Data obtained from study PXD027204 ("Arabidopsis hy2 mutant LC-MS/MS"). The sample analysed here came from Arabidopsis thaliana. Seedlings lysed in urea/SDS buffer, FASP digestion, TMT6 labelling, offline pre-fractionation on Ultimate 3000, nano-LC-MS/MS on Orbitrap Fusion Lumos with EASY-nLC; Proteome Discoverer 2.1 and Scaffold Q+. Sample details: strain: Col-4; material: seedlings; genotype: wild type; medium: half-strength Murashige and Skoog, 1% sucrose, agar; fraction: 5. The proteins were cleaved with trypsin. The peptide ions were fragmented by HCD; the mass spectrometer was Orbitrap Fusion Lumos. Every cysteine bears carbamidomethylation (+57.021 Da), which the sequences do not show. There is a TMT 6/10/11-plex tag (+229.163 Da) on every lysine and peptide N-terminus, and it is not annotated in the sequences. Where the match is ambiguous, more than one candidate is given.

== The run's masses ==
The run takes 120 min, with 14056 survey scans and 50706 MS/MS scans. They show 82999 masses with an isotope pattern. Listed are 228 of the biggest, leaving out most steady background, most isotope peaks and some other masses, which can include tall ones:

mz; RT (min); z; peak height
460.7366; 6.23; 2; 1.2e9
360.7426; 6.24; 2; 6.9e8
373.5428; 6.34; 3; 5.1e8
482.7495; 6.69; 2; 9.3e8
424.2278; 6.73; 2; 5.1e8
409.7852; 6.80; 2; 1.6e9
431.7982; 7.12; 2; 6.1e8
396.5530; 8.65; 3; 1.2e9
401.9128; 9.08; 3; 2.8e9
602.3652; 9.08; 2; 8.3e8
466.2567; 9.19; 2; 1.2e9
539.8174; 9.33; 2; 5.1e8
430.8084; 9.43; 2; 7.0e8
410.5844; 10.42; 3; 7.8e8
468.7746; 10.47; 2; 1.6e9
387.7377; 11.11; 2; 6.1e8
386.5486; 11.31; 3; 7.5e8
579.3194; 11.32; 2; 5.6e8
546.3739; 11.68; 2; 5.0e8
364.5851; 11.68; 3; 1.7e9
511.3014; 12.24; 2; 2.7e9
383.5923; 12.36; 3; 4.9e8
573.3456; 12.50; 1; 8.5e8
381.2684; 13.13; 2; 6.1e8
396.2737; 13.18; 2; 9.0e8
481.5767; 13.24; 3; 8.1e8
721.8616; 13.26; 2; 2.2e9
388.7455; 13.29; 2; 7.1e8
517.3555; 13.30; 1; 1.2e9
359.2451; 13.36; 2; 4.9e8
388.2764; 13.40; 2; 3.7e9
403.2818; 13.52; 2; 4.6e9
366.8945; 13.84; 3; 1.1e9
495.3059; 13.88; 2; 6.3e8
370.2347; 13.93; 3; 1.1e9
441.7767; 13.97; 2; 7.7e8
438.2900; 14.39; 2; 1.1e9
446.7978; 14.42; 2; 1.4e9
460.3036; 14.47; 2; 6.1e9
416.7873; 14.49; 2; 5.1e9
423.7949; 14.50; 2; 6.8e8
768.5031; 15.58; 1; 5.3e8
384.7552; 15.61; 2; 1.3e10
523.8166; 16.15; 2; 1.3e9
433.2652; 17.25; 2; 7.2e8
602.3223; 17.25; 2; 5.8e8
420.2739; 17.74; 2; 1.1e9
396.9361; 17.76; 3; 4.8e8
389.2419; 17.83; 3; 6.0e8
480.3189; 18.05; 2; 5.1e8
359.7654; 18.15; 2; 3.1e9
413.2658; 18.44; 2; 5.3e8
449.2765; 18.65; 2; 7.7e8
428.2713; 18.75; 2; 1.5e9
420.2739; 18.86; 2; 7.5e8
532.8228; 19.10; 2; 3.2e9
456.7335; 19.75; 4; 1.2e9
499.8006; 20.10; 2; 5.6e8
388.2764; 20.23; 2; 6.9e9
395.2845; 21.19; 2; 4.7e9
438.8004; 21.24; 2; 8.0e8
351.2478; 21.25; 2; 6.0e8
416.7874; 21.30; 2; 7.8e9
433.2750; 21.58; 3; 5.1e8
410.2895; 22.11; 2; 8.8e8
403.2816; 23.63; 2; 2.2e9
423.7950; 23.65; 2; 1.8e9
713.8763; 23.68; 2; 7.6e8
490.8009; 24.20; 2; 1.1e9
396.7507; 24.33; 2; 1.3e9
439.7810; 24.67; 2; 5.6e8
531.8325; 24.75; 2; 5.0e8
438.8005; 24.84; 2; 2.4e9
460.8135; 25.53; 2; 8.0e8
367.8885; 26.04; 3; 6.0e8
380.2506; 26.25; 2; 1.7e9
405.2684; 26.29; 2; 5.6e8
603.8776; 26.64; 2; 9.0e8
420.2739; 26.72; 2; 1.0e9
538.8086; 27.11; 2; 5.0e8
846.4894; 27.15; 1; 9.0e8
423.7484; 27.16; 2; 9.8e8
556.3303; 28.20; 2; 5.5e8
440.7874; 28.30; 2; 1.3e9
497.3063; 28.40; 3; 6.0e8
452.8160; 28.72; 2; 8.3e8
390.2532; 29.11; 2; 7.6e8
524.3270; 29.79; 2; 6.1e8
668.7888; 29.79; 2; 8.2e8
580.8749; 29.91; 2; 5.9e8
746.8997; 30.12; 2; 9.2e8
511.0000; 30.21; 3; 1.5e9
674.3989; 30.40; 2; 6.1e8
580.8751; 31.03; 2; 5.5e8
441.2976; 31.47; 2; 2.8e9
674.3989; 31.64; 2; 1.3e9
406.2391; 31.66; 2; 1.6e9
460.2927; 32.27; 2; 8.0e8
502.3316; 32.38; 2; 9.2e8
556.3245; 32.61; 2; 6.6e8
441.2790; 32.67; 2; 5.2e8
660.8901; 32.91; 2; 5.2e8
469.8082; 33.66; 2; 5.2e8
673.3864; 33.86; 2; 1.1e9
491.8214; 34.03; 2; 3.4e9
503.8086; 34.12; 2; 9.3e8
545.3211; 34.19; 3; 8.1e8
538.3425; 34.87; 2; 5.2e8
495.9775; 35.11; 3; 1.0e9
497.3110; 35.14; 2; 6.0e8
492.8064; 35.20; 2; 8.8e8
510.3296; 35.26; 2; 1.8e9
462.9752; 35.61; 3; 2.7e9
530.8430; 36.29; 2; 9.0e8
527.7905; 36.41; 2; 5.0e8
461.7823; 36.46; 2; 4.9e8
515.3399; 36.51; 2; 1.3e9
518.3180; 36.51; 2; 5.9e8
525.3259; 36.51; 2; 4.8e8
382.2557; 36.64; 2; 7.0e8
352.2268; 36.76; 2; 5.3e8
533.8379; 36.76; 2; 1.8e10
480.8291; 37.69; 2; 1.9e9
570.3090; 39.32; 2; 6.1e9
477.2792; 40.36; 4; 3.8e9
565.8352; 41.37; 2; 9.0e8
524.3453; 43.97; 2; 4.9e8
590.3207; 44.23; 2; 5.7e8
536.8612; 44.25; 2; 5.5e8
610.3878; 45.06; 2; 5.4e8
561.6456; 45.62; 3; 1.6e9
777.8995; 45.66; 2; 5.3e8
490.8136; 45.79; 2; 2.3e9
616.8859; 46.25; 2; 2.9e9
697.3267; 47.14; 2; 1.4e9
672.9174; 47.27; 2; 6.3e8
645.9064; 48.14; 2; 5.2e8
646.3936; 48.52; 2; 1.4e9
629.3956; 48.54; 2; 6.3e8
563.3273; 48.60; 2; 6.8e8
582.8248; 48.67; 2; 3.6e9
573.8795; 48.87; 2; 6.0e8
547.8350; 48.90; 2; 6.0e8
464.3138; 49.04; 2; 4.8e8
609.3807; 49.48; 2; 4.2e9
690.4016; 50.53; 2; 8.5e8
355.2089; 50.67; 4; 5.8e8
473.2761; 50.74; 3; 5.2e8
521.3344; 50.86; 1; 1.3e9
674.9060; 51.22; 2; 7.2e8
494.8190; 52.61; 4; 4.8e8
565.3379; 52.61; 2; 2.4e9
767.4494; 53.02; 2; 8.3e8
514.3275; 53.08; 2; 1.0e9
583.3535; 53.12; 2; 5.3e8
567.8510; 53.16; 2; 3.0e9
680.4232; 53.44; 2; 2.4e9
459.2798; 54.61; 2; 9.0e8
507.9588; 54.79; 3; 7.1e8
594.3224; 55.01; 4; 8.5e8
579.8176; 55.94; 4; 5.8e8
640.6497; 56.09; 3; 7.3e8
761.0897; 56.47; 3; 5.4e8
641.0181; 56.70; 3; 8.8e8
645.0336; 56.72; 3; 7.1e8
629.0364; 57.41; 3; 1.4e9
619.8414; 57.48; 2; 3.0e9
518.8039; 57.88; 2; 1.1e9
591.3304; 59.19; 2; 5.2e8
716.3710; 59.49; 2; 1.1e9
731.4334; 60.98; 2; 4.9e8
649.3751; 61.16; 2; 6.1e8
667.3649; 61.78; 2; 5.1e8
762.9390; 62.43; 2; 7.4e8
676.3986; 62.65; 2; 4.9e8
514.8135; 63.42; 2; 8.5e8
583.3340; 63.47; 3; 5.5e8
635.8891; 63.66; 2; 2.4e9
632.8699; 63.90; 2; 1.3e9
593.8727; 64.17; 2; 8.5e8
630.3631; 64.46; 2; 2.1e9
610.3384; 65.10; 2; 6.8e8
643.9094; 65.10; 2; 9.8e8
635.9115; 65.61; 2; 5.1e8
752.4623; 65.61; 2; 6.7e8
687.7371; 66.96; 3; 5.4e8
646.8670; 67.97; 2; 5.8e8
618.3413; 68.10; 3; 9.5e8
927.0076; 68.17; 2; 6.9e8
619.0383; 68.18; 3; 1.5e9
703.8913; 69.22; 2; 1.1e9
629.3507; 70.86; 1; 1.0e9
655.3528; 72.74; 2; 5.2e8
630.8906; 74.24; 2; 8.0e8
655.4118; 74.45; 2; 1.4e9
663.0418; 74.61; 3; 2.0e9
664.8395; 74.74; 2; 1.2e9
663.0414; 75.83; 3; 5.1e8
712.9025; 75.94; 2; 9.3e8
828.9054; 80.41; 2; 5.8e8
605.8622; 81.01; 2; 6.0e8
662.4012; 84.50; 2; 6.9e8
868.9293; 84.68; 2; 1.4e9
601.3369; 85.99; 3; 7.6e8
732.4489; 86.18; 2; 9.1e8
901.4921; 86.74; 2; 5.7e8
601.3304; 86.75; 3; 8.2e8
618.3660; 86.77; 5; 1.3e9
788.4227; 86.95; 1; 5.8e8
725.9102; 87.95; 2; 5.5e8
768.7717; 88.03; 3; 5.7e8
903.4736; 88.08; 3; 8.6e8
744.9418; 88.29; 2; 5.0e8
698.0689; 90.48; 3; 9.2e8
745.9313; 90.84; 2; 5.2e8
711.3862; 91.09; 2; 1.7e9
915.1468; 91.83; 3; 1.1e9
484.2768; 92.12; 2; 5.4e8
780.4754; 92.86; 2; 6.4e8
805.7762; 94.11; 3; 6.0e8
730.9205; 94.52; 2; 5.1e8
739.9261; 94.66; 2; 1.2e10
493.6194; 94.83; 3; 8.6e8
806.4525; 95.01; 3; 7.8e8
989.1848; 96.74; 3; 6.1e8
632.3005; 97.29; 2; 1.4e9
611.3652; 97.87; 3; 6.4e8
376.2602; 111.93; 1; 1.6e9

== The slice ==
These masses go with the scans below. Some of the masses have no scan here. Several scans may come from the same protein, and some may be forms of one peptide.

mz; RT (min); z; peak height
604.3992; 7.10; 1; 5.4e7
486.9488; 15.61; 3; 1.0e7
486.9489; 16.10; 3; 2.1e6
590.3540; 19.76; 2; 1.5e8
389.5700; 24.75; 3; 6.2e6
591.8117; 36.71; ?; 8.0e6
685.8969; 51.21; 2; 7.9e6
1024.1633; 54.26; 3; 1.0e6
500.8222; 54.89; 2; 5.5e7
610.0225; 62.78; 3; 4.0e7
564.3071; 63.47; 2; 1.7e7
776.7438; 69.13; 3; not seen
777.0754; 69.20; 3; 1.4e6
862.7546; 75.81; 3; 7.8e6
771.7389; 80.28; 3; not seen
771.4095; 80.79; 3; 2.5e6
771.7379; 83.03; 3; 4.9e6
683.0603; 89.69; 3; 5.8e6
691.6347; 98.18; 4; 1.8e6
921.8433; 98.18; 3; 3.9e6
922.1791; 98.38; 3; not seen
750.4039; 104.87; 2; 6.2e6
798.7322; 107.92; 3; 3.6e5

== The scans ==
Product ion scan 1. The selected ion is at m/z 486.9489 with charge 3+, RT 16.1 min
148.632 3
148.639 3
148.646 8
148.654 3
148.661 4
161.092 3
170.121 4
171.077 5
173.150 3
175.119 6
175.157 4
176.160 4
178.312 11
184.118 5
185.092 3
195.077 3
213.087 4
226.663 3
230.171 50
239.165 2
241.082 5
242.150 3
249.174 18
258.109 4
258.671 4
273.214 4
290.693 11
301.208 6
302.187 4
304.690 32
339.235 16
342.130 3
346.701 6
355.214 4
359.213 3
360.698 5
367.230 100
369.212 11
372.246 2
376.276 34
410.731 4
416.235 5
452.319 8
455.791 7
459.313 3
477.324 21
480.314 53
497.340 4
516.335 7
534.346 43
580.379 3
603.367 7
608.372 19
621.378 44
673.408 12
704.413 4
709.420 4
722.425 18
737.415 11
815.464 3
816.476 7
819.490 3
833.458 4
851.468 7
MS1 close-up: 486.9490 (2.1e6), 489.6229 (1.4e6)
Peptide: HIQETSGTK (secure)
Protein: Enolase 1, chloroplastic (ENO1, Q9C9C4)
Matched peaks: 376.276 is y1 +K; 477.324 is y2 +T; 239.165 is y2^2; 534.346 is y3 +G; 621.378 is y4 +S; 722.425 is y5 +T; 851.468 is y6 +E; 367.230 is b1 +H; 184.118 is b1^2; 480.314 is b2 +I; 608.372 is b3 +Q; 304.690 is b3^2; 737.415 is b4 +E; 369.212 is b4^2; 459.313 is y2-H2O; 516.335 is y3-H2O; 258.671 is y3-H2O^2; 603.367 is y4-H2O; 302.187 is y4-H2O^2; 704.413 is y5-H2O; 833.458 is y6-H2O; 360.698 is b4-NH3^2; 410.731 is b5-H2O^2; 339.235 is a1; 452.319 is a2; 580.379 is a3; 709.420 is a4; 242.150 is IQ internal; 258.109 is QE internal; 230.171 is tag ion

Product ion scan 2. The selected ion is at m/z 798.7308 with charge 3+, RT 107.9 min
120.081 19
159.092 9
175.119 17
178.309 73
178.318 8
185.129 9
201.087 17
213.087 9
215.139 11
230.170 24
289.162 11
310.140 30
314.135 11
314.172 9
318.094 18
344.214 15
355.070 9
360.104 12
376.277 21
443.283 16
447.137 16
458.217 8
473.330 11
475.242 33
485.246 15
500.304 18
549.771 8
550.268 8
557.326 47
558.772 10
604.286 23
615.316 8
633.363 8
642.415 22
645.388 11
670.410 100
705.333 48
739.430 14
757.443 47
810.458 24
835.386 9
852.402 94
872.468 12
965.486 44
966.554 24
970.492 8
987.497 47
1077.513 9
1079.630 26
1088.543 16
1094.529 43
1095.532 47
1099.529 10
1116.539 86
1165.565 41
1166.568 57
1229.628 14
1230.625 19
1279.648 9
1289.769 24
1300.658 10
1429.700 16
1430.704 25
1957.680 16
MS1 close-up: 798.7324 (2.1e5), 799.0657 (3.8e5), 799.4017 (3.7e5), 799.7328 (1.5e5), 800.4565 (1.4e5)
Peptide: NVGGLSN[+0.9840]DELAEIFTEWNR (secure)
Protein: 6-phosphogluconate dehydrogenase, decarboxylating 3, chloroplastic (PGD3, Q9FFR3)
Matched peaks: 175.119 is y1 +R; 289.162 is y2 +N; 475.242 is y3 +W; 604.286 is y4 +E; 705.333 is y5 +T; 852.402 is y6 +F; 965.486 is y7 +I; 1094.529 is y8 +E; 1165.565 is y9 +A; 344.214 is b1 +N; 443.283 is b2 +V; 500.304 is b3 +G; 557.326 is b4 +G; 670.410 is b5 +L; 757.443 is b6 +S; 872.468 is b7 +N[+0.9840]; 987.497 is b8 +D; 1116.539 is b9 +E; 1229.628 is b10 +L; 1300.658 is b11 +A; 1429.700 is b12 +E; 458.217 is y3-NH3; 739.430 is b6-H2O; 642.415 is a5; 1088.543 is a9; 185.129 is LA internal; 201.087 is AE internal; 314.172 is ELA internal; 318.094 is SN[+0.9840]D internal; 360.104 is N[+0.9840]DE internal; 447.137 is SN[+0.9840]DE internal; 120.081 is imm F; 159.092 is imm W; 230.170 is tag ion; 1095.532 is y8 isotope; 1166.568 is y9 isotope; 1230.625 is b10 isotope; 1430.704 is b12 isotope

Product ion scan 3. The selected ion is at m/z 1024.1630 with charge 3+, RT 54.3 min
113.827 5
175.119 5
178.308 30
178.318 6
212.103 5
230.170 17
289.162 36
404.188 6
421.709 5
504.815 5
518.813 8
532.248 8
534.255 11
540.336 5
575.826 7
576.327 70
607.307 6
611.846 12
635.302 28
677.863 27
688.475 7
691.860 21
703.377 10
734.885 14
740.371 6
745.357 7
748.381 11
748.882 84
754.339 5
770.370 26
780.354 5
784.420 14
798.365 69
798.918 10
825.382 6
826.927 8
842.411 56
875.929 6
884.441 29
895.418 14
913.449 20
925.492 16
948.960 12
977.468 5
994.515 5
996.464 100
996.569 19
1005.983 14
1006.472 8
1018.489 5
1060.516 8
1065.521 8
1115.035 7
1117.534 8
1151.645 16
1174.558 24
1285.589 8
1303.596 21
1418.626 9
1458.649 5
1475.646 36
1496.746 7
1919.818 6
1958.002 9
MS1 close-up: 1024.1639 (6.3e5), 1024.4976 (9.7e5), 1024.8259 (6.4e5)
Peptide: TKYGQDACNVGDEGGFAPNVQDNR (secure)
Protein: Enolase 1, chloroplastic (ENO1, Q9C9C4)
Matched peaks: 175.119 is y1 +R; 289.162 is y2 +N; 404.188 is y3 +D; 532.248 is y4 +Q; 745.357 is y6 +NV; 842.411 is y7 +P; 421.709 is y7^2; 913.449 is y8 +A; 1060.516 is y9 +F; 1117.534 is y10 +G; 1174.558 is y11 +G; 1303.596 is y12 +E; 1418.626 is y13 +D; 1475.646 is y14 +G; 1919.818 is y18; 688.475 is b2 +TK; 518.813 is b5^2 +YGQ; 1151.645 is b6 +D; 576.327 is b6^2; 611.846 is b7^2 +A; 691.860 is b8^2 +C; 1496.746 is b9 +N; 748.882 is b9^2; 826.927 is b11^2 +VG; 884.441 is b12^2 +D; 948.960 is b13^2 +E; 977.468 is b14^2 +G; 1005.983 is b15^2 +G; 1115.035 is b17^2 +FA; 825.382 is y7-NH3; 1285.589 is y12-H2O; 740.371 is b9-NH3^2; 875.929 is b12-NH3^2; 1018.489 is prec-NH3^3; 212.103 is PN internal; 230.170 is tag ion

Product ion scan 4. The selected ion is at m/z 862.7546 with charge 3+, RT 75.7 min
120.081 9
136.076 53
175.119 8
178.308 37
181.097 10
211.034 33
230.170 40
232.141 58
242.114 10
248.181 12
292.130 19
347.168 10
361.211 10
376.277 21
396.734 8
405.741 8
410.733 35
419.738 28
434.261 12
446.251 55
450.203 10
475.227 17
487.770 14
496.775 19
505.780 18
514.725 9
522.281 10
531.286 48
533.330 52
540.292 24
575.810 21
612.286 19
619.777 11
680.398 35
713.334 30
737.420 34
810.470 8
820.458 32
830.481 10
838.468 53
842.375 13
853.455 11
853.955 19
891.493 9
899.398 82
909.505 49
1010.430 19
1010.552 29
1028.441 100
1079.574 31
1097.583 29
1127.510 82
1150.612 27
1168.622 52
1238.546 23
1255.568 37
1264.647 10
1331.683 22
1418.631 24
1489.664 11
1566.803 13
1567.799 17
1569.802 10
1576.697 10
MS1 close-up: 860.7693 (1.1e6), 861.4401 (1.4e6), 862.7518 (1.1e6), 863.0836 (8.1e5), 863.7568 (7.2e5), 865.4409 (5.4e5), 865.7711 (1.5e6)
Peptide: GFVFGTATSAYQVEGETHQDGR (secure)
Protein: Beta-glucosidase 44 (BGLU44, Q9LV33)
Matched peaks: 175.119 is y1 +R; 232.141 is y2 +G; 347.168 is y3 +D; 475.227 is y4 +Q; 612.286 is y5 +H; 713.334 is y6 +T; 842.375 is y7 +E; 899.398 is y8 +G; 450.203 is y8^2; 1028.441 is y9 +E; 514.725 is y9^2; 1127.510 is y10 +V; 1255.568 is y11 +Q; 1418.631 is y12 +Y; 1489.664 is y13 +A; 1576.697 is y14 +S; 434.261 is b2 +GF; 533.330 is b3 +V; 680.398 is b4 +F; 737.420 is b5 +G; 838.468 is b6 +T; 909.505 is b7 +A; 1010.552 is b8 +T; 1097.583 is b9 +S; 1168.622 is b10 +A; 1331.683 is b11 +Y; 1010.430 is y9-H2O; 1238.546 is y11-NH3; 619.777 is y11-NH3^2; 820.458 is b6-H2O; 891.493 is b7-H2O; 1079.574 is b9-H2O; 1150.612 is b10-H2O; 810.470 is a6; 292.130 is YQ internal; 120.081 is imm F; 136.076 is imm Y; 230.170 is tag ion

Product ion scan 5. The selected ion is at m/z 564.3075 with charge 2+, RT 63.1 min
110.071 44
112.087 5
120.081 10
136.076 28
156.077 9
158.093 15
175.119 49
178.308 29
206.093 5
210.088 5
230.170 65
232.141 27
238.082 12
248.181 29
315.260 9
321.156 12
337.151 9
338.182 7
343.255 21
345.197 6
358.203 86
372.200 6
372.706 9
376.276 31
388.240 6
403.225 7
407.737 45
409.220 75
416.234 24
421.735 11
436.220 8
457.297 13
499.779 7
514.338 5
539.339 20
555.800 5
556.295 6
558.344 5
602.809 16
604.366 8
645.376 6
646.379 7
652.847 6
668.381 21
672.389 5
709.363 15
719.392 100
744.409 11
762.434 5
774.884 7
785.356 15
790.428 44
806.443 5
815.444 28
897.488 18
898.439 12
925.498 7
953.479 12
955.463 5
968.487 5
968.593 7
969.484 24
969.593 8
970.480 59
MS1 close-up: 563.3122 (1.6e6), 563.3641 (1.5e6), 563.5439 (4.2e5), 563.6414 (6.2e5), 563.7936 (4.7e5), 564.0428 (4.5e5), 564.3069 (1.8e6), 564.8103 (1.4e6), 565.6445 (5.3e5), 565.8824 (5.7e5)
Peptide: LNFDAYR (secure)
Protein: Beta-glucosidase 44 (BGLU44, Q9LV33)
Matched peaks: 175.119 is y1 +R; 338.182 is y2 +Y; 409.220 is y3 +A; 785.356 is y6 +NFD; 343.255 is b1 +L; 457.297 is b2 +N; 604.366 is b3 +F; 719.392 is b4 +D; 790.428 is b5 +A; 158.093 is y1-NH3; 321.156 is y2-NH3; 315.260 is a1; 762.434 is a5; 112.087 is imm R-NH3; 120.081 is imm F; 136.076 is imm Y; 230.170 is tag ion

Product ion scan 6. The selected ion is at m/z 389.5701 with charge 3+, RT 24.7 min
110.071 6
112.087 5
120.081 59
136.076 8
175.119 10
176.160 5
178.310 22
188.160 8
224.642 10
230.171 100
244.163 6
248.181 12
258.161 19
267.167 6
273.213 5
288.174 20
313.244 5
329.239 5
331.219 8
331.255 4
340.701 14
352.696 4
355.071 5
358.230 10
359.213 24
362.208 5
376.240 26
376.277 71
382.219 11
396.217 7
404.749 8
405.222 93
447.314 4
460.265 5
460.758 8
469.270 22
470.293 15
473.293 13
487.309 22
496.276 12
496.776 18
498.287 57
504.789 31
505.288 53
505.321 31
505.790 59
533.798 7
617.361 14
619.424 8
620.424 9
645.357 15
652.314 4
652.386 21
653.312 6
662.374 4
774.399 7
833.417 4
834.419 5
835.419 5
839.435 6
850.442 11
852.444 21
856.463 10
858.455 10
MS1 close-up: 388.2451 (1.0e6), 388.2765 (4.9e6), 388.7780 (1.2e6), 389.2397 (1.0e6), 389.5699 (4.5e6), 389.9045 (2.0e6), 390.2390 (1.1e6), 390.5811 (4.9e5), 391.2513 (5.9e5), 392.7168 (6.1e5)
Peptide: not identified

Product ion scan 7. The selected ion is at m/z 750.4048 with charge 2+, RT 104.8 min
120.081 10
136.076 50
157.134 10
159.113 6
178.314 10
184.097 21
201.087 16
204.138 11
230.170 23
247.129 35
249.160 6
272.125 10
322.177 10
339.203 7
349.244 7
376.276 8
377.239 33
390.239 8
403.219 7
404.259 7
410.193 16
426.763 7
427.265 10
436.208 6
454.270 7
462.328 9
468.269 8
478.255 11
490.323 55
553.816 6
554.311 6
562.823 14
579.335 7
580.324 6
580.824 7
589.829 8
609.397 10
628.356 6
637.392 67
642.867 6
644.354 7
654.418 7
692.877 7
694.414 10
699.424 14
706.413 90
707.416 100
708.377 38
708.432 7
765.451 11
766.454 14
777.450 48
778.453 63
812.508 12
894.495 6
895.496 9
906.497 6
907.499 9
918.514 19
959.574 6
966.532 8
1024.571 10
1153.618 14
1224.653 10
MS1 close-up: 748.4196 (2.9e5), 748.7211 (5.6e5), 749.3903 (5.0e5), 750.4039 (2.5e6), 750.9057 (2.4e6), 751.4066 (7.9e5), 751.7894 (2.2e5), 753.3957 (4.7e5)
Peptide: unassigned

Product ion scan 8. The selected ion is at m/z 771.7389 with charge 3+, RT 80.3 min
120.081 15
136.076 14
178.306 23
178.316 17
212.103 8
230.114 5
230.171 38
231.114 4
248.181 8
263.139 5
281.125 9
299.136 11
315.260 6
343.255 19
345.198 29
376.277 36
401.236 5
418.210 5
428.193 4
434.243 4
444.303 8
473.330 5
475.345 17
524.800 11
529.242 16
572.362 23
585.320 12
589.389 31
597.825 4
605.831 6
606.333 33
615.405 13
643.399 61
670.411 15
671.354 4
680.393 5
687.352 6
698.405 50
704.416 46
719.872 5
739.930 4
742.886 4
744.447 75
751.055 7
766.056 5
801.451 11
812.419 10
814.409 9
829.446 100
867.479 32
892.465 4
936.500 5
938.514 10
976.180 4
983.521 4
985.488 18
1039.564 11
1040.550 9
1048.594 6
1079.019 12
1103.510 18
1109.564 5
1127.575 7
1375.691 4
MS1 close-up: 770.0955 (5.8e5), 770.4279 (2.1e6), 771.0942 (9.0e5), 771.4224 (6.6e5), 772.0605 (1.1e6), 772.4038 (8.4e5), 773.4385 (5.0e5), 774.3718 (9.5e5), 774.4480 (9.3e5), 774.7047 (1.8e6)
Peptide: NGPSLMPGGSFTAYN[+0.9840]NVK (secure)
Protein: 6-phosphogluconate dehydrogenase, decarboxylating 3, chloroplastic (PGD3, Q9FFR3)
Matched peaks: 376.277 is y1 +K; 475.345 is y2 +V; 589.389 is y3 +N; 704.416 is y4 +N[+0.9840]; 867.479 is y5 +Y; 434.243 is y5^2; 938.514 is y6 +A; 1039.564 is y7 +T; 742.886 is y12^2; 401.236 is b2 +NG; 585.320 is b4 +PS; 698.405 is b5 +L; 829.446 is b6 +M; 983.521 is b8 +PG; 1040.550 is b9 +G; 1127.575 is b10 +S; 1375.691 is b12 +FT; 572.362 is y3-NH3; 680.393 is b5-H2O; 812.419 is b6-NH3; 1109.564 is b10-H2O; 670.411 is a5; 801.451 is a6; 766.056 is prec-NH3^3; 212.103 is PGG internal; 299.136 is PGGS internal; 120.081 is imm F; 136.076 is imm Y; 230.171 is tag ion

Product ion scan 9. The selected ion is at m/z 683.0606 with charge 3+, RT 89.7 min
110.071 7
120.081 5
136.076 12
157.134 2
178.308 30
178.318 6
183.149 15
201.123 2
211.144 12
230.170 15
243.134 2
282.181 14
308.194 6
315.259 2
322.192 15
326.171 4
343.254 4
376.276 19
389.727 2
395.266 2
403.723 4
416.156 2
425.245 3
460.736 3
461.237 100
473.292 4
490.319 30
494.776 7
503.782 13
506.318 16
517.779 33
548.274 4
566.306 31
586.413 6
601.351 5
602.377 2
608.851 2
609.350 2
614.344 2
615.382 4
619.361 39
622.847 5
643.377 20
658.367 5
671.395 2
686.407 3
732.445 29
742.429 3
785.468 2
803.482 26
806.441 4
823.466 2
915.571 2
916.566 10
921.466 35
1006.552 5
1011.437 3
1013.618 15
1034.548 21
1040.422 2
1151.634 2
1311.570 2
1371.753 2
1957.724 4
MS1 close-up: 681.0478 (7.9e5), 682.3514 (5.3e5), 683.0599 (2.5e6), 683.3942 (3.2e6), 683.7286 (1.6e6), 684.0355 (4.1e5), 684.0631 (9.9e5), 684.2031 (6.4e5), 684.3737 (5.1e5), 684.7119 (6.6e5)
Peptide: LYHYDLPLALENK (secure)
Protein: Beta-glucosidase 44 (BGLU44, Q9LV33)
Matched peaks: 376.276 is y1 +K; 490.319 is y2 +N; 619.361 is y3 +E; 732.445 is y4 +L; 803.482 is y5 +A; 916.566 is y6 +L; 1013.618 is y7 +P; 343.254 is b1 +L; 506.318 is b2 +Y; 643.377 is b3 +H; 322.192 is b3^2; 806.441 is b4 +Y; 403.723 is b4^2; 921.466 is b5 +D; 461.237 is b5^2; 1034.548 is b6 +L; 517.779 is b6^2; 566.306 is b7^2 +P; 622.847 is b8^2 +L; 658.367 is b9^2 +A; 473.292 is y2-NH3; 601.351 is y3-H2O; 785.468 is y5-H2O; 315.259 is a1; 615.382 is a3; 1006.552 is a6; 183.149 is LP-CO internal; 211.144 is LP internal; 243.134 is LE internal; 282.181 is PLA internal; 326.171 is DLP internal; 395.266 is LPLA internal; 416.156 is HYD internal; 110.071 is imm H; 136.076 is imm Y; 230.170 is tag ion

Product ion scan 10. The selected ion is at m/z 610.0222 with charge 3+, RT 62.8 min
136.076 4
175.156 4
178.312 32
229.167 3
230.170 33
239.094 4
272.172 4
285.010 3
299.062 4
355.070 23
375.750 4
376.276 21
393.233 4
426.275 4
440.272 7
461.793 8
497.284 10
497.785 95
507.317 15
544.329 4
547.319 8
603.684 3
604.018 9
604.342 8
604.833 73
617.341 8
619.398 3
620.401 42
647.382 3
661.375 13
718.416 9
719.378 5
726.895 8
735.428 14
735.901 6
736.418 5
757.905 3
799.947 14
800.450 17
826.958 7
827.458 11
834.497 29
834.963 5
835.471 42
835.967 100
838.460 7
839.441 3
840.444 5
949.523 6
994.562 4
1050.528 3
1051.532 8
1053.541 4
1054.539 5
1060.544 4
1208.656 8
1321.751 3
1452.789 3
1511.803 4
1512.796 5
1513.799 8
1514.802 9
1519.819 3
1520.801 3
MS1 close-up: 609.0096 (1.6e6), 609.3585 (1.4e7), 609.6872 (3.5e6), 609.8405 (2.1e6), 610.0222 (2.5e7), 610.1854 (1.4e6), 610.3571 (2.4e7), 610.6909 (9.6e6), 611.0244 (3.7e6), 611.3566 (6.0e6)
Peptide: YKEDVDLMK (secure)
Protein: Beta-glucosidase 44 (BGLU44, Q9LV33)
Matched peaks: 376.276 is y1 +K; 507.317 is y2 +M; 620.401 is y3 +L; 735.428 is y4 +D; 834.497 is y5 +V; 949.523 is y6 +D; 718.416 is y8^2 +KE; 393.233 is b1 +Y; 375.750 is b2^2 +K; 440.272 is b3^2 +E; 994.562 is b4 +D; 497.785 is b4^2; 547.319 is b5^2 +V; 1208.656 is b6 +D; 604.833 is b6^2; 1321.751 is b7 +L; 661.375 is b7^2; 1452.789 is b8 +M; 726.895 is b8^2; 604.018 is prec-H2O^3; 604.342 is prec-NH3^3; 136.076 is imm Y; 230.170 is tag ion

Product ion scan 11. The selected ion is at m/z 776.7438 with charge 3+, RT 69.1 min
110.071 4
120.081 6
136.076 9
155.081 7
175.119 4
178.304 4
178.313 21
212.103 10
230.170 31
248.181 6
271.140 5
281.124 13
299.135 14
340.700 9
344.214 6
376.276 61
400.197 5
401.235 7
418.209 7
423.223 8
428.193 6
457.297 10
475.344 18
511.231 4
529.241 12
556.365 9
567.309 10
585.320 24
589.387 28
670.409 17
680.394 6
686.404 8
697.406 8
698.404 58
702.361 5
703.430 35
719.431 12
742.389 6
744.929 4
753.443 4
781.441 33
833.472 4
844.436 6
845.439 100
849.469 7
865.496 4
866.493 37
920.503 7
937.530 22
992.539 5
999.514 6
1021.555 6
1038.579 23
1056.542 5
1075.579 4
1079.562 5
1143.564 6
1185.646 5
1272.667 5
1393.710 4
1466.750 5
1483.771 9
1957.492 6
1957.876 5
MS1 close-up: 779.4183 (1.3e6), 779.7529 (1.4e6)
Compared with scan 8, the neutral mass is about 15.01 Da heavier. Shared peaks include that scan's b2, b4, b5, y1, y2 and y3.
Peptide: NGPSLM[+15.9949]PGGSFTAYNNVK (secure)
Protein: 6-phosphogluconate dehydrogenase, decarboxylating 3, chloroplastic (PGD3, Q9FFR3)
Matched peaks: 376.276 is y1 +K; 475.344 is y2 +V; 589.387 is y3 +N; 703.430 is y4 +N; 866.493 is y5 +Y; 937.530 is y6 +A; 1038.579 is y7 +T; 1185.646 is y8 +F; 1483.771 is y12; 742.389 is y12^2; 344.214 is b1 +N; 401.235 is b2 +G; 585.320 is b4 +PS; 698.404 is b5 +L; 845.439 is b6 +M[+15.9949]; 999.514 is b8 +PG; 1056.542 is b9 +G; 1143.564 is b10 +S; 686.404 is y4-NH3; 849.469 is y5-NH3; 920.503 is y6-NH3; 1021.555 is y7-NH3; 1466.750 is y12-NH3; 567.309 is b4-H2O; 680.394 is b5-H2O; 781.441 is b6-CH4SO; 992.539 is b9-CH4SO; 1079.562 is b10-CH4SO; 670.409 is a5; 155.081 is GP internal; 212.103 is PGG internal; 299.135 is PGGS internal; 120.081 is imm F; 136.076 is imm Y; 230.170 is tag ion

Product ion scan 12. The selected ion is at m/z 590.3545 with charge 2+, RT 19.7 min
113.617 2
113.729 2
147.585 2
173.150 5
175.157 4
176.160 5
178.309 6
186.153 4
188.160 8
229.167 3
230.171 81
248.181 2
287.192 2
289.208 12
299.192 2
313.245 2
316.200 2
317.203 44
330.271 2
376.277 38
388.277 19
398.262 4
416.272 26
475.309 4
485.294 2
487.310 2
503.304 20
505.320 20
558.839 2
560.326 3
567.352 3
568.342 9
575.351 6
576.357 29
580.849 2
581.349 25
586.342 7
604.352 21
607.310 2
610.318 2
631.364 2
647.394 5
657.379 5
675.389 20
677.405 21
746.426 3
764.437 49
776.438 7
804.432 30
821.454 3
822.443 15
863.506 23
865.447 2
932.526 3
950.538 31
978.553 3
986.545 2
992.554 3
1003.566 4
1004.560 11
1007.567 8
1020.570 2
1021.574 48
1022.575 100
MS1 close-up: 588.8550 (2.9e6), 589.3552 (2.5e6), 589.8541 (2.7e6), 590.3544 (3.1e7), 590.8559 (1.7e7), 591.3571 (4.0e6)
Peptide: SSLSAEK (outside chance) or SSISAEK (outside chance)
The I/L forms fit the peaks equally well.
Protein: Beta-glucosidase 44 (BGLU44, Q9LV33), if the peptide is right
Matched peaks (best match): 376.277 is y1 +K; 505.320 is y2 +E; 576.357 is y3 +A; 863.506 is y6 +SLS; 317.203 is b1 +S; 604.352 is b4 +SLS; 675.389 is b5 +A; 804.432 is b6 +E; 487.310 is y2-H2O; 586.342 is b4-H2O; 657.379 is b5-H2O; 289.208 is a1; 647.394 is a5; 776.438 is a6; 581.349 is prec-H2O^2; 230.171 is tag ion

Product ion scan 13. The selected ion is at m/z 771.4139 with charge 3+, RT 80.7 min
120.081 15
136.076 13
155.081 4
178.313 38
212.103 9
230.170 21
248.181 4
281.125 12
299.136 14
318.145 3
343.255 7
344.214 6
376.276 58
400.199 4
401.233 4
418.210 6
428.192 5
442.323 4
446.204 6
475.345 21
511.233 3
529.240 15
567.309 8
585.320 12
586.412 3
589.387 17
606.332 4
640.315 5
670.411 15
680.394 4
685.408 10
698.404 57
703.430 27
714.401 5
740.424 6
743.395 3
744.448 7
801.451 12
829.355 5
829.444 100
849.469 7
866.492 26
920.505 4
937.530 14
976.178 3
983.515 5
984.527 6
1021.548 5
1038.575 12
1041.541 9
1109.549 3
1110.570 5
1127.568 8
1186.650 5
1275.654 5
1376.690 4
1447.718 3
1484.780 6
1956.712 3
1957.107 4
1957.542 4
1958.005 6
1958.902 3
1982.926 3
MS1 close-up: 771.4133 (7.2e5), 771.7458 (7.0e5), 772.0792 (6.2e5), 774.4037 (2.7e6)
Against scan 8, the neutral mass is about 0.97 Da lighter. Shared peaks include that scan's b4, b5, b6, b8, b10, y1, y2 and y3. Shifted by that mass: that scan's y4 to 703.430, y5 to 866.492, y6 to 937.530, y7 to 1038.575.
Peptide: NGPSLMPGGSFTAYNNVK (probable)
Protein: 6-phosphogluconate dehydrogenase, decarboxylating 3, chloroplastic (PGD3, Q9FFR3)
Matched peaks: 376.276 is y1 +K; 475.345 is y2 +V; 589.387 is y3 +N; 703.430 is y4 +N; 866.492 is y5 +Y; 937.530 is y6 +A; 1038.575 is y7 +T; 344.214 is b1 +N; 401.233 is b2 +G; 585.320 is b4 +PS; 698.404 is b5 +L; 829.444 is b6 +M; 983.515 is b8 +PG; 1127.568 is b10 +GS; 849.469 is y5-NH3; 920.505 is y6-NH3; 1021.548 is y7-NH3; 567.309 is b4-H2O; 680.394 is b5-H2O; 670.411 is a5; 801.451 is a6; 155.081 is GP internal; 212.103 is PGG internal; 299.136 is PGGS internal; 446.204 is PGGSF internal; 120.081 is imm F; 136.076 is imm Y; 230.170 is tag ion

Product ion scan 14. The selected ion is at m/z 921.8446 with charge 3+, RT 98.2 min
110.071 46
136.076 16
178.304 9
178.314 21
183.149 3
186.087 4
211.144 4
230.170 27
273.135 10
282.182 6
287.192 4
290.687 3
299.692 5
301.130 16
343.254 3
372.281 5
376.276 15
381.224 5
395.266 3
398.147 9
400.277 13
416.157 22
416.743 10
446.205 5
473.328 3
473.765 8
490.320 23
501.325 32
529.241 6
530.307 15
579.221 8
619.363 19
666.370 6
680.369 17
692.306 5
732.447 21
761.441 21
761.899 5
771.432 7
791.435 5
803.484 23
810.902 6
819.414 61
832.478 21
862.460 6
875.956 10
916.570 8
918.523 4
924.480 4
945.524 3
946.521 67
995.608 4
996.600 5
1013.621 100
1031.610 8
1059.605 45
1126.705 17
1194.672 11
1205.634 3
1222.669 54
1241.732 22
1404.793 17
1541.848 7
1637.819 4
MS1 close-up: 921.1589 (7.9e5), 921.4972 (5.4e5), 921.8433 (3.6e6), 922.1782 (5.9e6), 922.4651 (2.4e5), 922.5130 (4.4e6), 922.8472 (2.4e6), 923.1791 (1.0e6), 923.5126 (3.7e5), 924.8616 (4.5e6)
Relative to scan 9, this peptide measures about 716.35 Da heavier. Shared peaks include scan 9's y1, y2, y3, y4, y5, y6 and y7. Shifted by that mass, divided by the ion's charge: scan 9's b1 to 1059.605 (b8 here), b2 to 1222.669 (b9 here), b3^2 to 680.369 (b10^2 here), b4^2 to 761.899 (b11^2 here), b5 to 1637.819 (b12 here).
Peptide: GITPYANLYHYDLPLALENK (secure)
Protein: Beta-glucosidase 44 (BGLU44, Q9LV33)
Matched peaks: 376.276 is y1 +K; 490.320 is y2 +N; 619.363 is y3 +E; 732.447 is y4 +L; 803.484 is y5 +A; 916.570 is y6 +L; 1013.621 is y7 +P; 1126.705 is y8 +L; 1241.732 is y9 +D; 1404.793 is y10 +Y; 1541.848 is y11 +H; 771.432 is y11^2; 287.192 is b1 +G; 400.277 is b2 +I; 501.325 is b3 +T; 761.441 is b5 +PY; 832.478 is b6 +A; 946.521 is b7 +N; 1059.605 is b8 +L; 1222.669 is b9 +Y; 680.369 is b10^2 +H; 761.899 is b11^2 +Y; 1637.819 is b12 +D; 819.414 is b12^2; 875.956 is b13^2 +L; 924.480 is b14^2 +P; 995.608 is y7-H2O; 996.600 is y7-NH3; 1205.634 is b9-NH3; 810.902 is b12-NH3^2; 372.281 is a2; 473.328 is a3; 918.523 is a7; 1031.610 is a8; 1194.672 is a9; 183.149 is LP-CO internal; 186.087 is AN internal; 211.144 is LP internal; 273.135 is YH-CO internal; 282.182 is PLA internal; 301.130 is YH internal; 395.266 is LPLA internal; 416.157 is HYD internal; 446.205 is PYAN internal; 529.241 is HYDL internal; 579.221 is YHYD internal; 110.071 is imm H; 136.076 is imm Y; 230.170 is tag ion

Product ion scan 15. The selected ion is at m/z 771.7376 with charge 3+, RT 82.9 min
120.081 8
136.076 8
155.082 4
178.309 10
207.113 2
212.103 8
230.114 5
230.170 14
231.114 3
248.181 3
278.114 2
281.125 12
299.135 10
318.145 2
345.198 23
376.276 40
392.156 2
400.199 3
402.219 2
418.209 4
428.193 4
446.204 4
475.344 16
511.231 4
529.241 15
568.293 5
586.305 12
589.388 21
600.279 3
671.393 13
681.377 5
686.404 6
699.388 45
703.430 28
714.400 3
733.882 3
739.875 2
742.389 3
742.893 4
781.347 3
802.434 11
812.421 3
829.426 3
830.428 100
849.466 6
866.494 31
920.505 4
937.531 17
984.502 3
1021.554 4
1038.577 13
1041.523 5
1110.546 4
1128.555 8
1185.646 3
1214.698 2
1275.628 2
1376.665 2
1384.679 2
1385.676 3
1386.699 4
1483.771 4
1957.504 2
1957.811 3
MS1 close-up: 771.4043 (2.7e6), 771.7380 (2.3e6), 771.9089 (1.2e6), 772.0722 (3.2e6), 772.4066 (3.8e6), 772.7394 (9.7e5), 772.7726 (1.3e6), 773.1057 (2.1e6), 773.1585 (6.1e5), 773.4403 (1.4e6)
The same precursor as scan 8, but 3 min later. A modification may sit on another residue here, which would move the fragments between the two sites. The peaks in common include that scan's y1, y2 and y3.
Peptide: N[+0.9840]GPSLMPGGSFTAYNNVK (secure)
Protein: 6-phosphogluconate dehydrogenase, decarboxylating 3, chloroplastic (PGD3, Q9FFR3)
Matched peaks: 376.276 is y1 +K; 475.344 is y2 +V; 589.388 is y3 +N; 703.430 is y4 +N; 866.494 is y5 +Y; 937.531 is y6 +A; 1038.577 is y7 +T; 1185.646 is y8 +F; 1483.771 is y12; 742.389 is y12^2; 345.198 is b1 +N[+0.9840]; 402.219 is b2 +G; 586.305 is b4 +PS; 699.388 is b5 +L; 830.428 is b6 +M; 984.502 is b8 +PG; 1041.523 is b9 +G; 1128.555 is b10 +S; 1275.628 is b11 +F; 1376.665 is b12 +T; 686.404 is y4-NH3; 849.466 is y5-NH3; 920.505 is y6-NH3; 1021.554 is y7-NH3; 733.882 is y12-NH3^2; 568.293 is b4-H2O; 681.377 is b5-H2O; 812.421 is b6-H2O; 1110.546 is b10-H2O; 671.393 is a5; 802.434 is a6; 155.082 is GP internal; 212.103 is PGG internal; 278.114 is YN internal; 299.135 is PGGS internal; 392.156 is YNN internal; 446.204 is PGGSF internal; 120.081 is imm F; 136.076 is imm Y; 230.170 is tag ion; 742.893 is y12^2 isotope

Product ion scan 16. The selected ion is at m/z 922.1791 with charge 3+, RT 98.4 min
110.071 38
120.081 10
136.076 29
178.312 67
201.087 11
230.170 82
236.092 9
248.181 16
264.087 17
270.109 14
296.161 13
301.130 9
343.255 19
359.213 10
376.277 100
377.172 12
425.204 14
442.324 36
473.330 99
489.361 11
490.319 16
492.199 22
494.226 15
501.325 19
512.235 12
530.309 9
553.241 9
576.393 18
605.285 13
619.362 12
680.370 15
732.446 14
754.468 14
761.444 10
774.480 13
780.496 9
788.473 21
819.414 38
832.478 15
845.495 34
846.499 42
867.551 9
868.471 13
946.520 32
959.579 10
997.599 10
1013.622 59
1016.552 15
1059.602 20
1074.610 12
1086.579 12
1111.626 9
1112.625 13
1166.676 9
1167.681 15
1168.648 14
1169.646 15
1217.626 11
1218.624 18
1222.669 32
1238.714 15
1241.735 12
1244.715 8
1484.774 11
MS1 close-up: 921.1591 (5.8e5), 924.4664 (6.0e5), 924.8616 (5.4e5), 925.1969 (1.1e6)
Peptide: GITPYANLYHYDLPLALENK as its M+1 isotope (secure)
Protein: Beta-glucosidase 44 (BGLU44, Q9LV33)
Matched peaks: 376.277 is y1 +K; 490.319 is y2 +N; 619.362 is y3 +E; 732.446 is y4 +L; 1013.622 is y7 +PLA; 1241.735 is y9 +DL; 501.325 is b3 +GIT; 761.444 is b5 +PY; 832.478 is b6 +A; 946.520 is b7 +N; 1059.602 is b8 +L; 1222.669 is b9 +Y; 680.370 is b10^2 +H; 819.414 is b12^2 +YD; 1016.552 is b16^2; 473.330 is a3; 301.130 is YH internal; 110.071 is imm H; 136.076 is imm Y; 230.170 is tag ion

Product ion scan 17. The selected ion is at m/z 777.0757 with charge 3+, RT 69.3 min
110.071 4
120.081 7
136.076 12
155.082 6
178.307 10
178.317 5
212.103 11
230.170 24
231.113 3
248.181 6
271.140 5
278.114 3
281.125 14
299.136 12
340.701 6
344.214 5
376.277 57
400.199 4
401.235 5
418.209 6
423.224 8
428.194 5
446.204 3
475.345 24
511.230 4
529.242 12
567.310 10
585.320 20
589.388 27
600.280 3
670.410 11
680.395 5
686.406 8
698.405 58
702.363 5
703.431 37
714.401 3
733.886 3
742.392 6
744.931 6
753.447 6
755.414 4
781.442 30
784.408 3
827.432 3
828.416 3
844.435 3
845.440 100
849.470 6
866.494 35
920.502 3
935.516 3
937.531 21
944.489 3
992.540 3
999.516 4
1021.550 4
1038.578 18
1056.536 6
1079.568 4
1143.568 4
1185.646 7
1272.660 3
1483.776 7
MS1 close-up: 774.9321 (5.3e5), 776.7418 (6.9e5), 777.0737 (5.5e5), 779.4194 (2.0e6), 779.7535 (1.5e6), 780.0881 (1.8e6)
Peptide: NGPSLM[+15.9949]PGGSFTAYNNVK as its M+1 isotope (secure)
Protein: 6-phosphogluconate dehydrogenase, decarboxylating 3, chloroplastic (PGD3, Q9FFR3)
Matched peaks: 376.277 is y1 +K; 475.345 is y2 +V; 589.388 is y3 +N; 703.431 is y4 +N; 866.494 is y5 +Y; 937.531 is y6 +A; 1038.578 is y7 +T; 1185.646 is y8 +F; 1483.776 is y12; 742.392 is y12^2; 344.214 is b1 +N; 401.235 is b2 +G; 585.320 is b4 +PS; 698.405 is b5 +L; 845.440 is b6 +M[+15.9949]; 999.516 is b8 +PG; 1056.536 is b9 +G; 1143.568 is b10 +S; 686.406 is y4-NH3; 849.470 is y5-NH3; 920.502 is y6-NH3; 1021.550 is y7-NH3; 733.886 is y12-NH3^2; 567.310 is b4-H2O; 680.395 is b5-H2O; 781.442 is b6-CH4SO; 827.432 is b6-H2O; 828.416 is b6-NH3; 935.516 is b8-CH4SO; 992.540 is b9-CH4SO; 1079.568 is b10-CH4SO; 670.410 is a5; 755.414 is prec-CH4SO^3; 155.082 is GP internal; 212.103 is PGG internal; 278.114 is YN internal; 299.136 is PGGS internal; 446.204 is PGGSF internal; 120.081 is imm F; 136.076 is imm Y; 230.170 is tag ion

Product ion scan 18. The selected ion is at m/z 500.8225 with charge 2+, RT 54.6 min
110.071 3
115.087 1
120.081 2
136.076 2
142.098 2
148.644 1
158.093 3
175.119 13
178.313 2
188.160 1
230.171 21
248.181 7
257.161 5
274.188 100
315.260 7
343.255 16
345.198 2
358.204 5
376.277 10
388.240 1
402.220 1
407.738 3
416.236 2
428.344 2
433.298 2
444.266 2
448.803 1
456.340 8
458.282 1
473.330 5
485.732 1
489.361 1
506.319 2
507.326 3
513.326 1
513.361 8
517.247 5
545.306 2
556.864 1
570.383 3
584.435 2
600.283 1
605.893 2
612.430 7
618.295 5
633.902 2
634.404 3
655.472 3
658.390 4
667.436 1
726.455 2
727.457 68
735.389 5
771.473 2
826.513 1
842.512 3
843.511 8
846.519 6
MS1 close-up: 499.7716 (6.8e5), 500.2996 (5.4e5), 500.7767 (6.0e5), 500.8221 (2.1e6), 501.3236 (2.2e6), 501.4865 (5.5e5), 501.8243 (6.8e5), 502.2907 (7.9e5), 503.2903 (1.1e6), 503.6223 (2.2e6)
Peptide: LIGVDVR (probable)
Protein: Enolase 1, chloroplastic (ENO1, Q9C9C4)
Matched peaks: 175.119 is y1 +R; 274.188 is y2 +V; 545.306 is y5 +GVD; 658.390 is y6 +I; 343.255 is b1 +L; 456.340 is b2 +I; 513.361 is b3 +G; 612.430 is b4 +V; 727.457 is b5 +D; 158.093 is y1-NH3; 257.161 is y2-NH3; 315.260 is a1; 428.344 is a2; 584.435 is a4; 230.171 is tag ion

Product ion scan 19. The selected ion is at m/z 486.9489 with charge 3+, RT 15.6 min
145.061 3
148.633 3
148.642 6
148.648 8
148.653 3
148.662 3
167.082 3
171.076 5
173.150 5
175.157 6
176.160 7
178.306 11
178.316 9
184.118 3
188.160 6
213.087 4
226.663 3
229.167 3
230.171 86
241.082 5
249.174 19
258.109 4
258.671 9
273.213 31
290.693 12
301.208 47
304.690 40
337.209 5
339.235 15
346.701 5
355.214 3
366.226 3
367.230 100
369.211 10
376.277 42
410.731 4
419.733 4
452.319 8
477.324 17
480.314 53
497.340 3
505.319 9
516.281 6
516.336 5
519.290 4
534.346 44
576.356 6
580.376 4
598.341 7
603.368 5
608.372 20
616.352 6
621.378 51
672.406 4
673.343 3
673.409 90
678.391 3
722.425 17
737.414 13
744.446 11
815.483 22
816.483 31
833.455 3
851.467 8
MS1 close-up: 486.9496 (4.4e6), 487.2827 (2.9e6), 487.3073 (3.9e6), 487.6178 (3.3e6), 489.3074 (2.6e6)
Same precursor as scan 1. Shared peaks include that scan's b4, b4^2, y1, y2, y3, y4, y5 and y6.
Peptide: HIQETSGTK (secure)
Protein: Enolase 1, chloroplastic (ENO1, Q9C9C4)
Matched peaks: 376.277 is y1 +K; 477.324 is y2 +T; 534.346 is y3 +G; 621.378 is y4 +S; 722.425 is y5 +T; 851.467 is y6 +E; 367.230 is b1 +H; 184.118 is b1^2; 480.314 is b2 +I; 608.372 is b3 +Q; 304.690 is b3^2; 737.414 is b4 +E; 369.211 is b4^2; 419.733 is b5^2 +T; 516.336 is y3-H2O; 258.671 is y3-H2O^2; 603.368 is y4-H2O; 833.455 is y6-H2O; 410.731 is b5-H2O^2; 339.235 is a1; 452.319 is a2; 580.376 is a3; 145.061 is SG internal; 258.109 is QE internal; 230.171 is tag ion

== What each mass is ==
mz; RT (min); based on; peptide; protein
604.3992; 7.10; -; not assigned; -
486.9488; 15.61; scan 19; HIQETSGTK; ENO1
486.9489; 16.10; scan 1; HIQETSGTK; ENO1
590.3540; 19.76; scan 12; SSLSAEK (only a guess); BGLU44, if the peptide is right
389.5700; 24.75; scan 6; not assigned; -
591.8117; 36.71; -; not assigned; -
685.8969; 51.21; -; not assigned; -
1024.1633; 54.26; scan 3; TKYGQDACNVGDEGGFAPNVQDNR; ENO1
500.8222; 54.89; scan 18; LIGVDVR; ENO1
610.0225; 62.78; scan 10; YKEDVDLMK; BGLU44
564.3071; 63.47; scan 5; LNFDAYR; BGLU44
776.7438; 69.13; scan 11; NGPSLM[+15.9949]PGGSFTAYNNVK; PGD3
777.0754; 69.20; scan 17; NGPSLM[+15.9949]PGGSFTAYNNVK as its M+1 isotope; PGD3
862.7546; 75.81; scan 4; GFVFGTATSAYQVEGETHQDGR; BGLU44
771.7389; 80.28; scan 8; NGPSLMPGGSFTAYN[+0.9840]NVK; PGD3
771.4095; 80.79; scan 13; NGPSLMPGGSFTAYNNVK; PGD3
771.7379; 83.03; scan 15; N[+0.9840]GPSLMPGGSFTAYNNVK; PGD3
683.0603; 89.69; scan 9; LYHYDLPLALENK; BGLU44
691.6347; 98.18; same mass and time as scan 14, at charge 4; GITPYANLYHYDLPLALENK; BGLU44
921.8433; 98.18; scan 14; GITPYANLYHYDLPLALENK; BGLU44
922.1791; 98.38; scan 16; GITPYANLYHYDLPLALENK as its M+1 isotope; BGLU44
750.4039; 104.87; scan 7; not assigned; -
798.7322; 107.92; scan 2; NVGGLSN[+0.9840]DELAEIFTEWNR; PGD3

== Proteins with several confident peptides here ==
- Scans 1, 3, 18 and 19: 3 peptides of Enolase 1, chloroplastic (ENO1, Q9C9C4). These scans cover residues 124-130, 178-186 and 243-266 of its 477 residues.
- Scans 2, 8, 11, 13, 15 and 17: 2 peptides of 6-phosphogluconate dehydrogenase, decarboxylating 3, chloroplastic (PGD3, Q9FFR3). These scans cover residues 142-159 and 211-229 of its 487 residues.
- Scans 4, 5, 9, 10, 14 and 16: 5 peptides of Beta-glucosidase 44 (BGLU44, Q9LV33). These scans cover residues 47-68, 99-107, 109-115 and 150-169 of its 512 residues. Scan 12 may belong here too.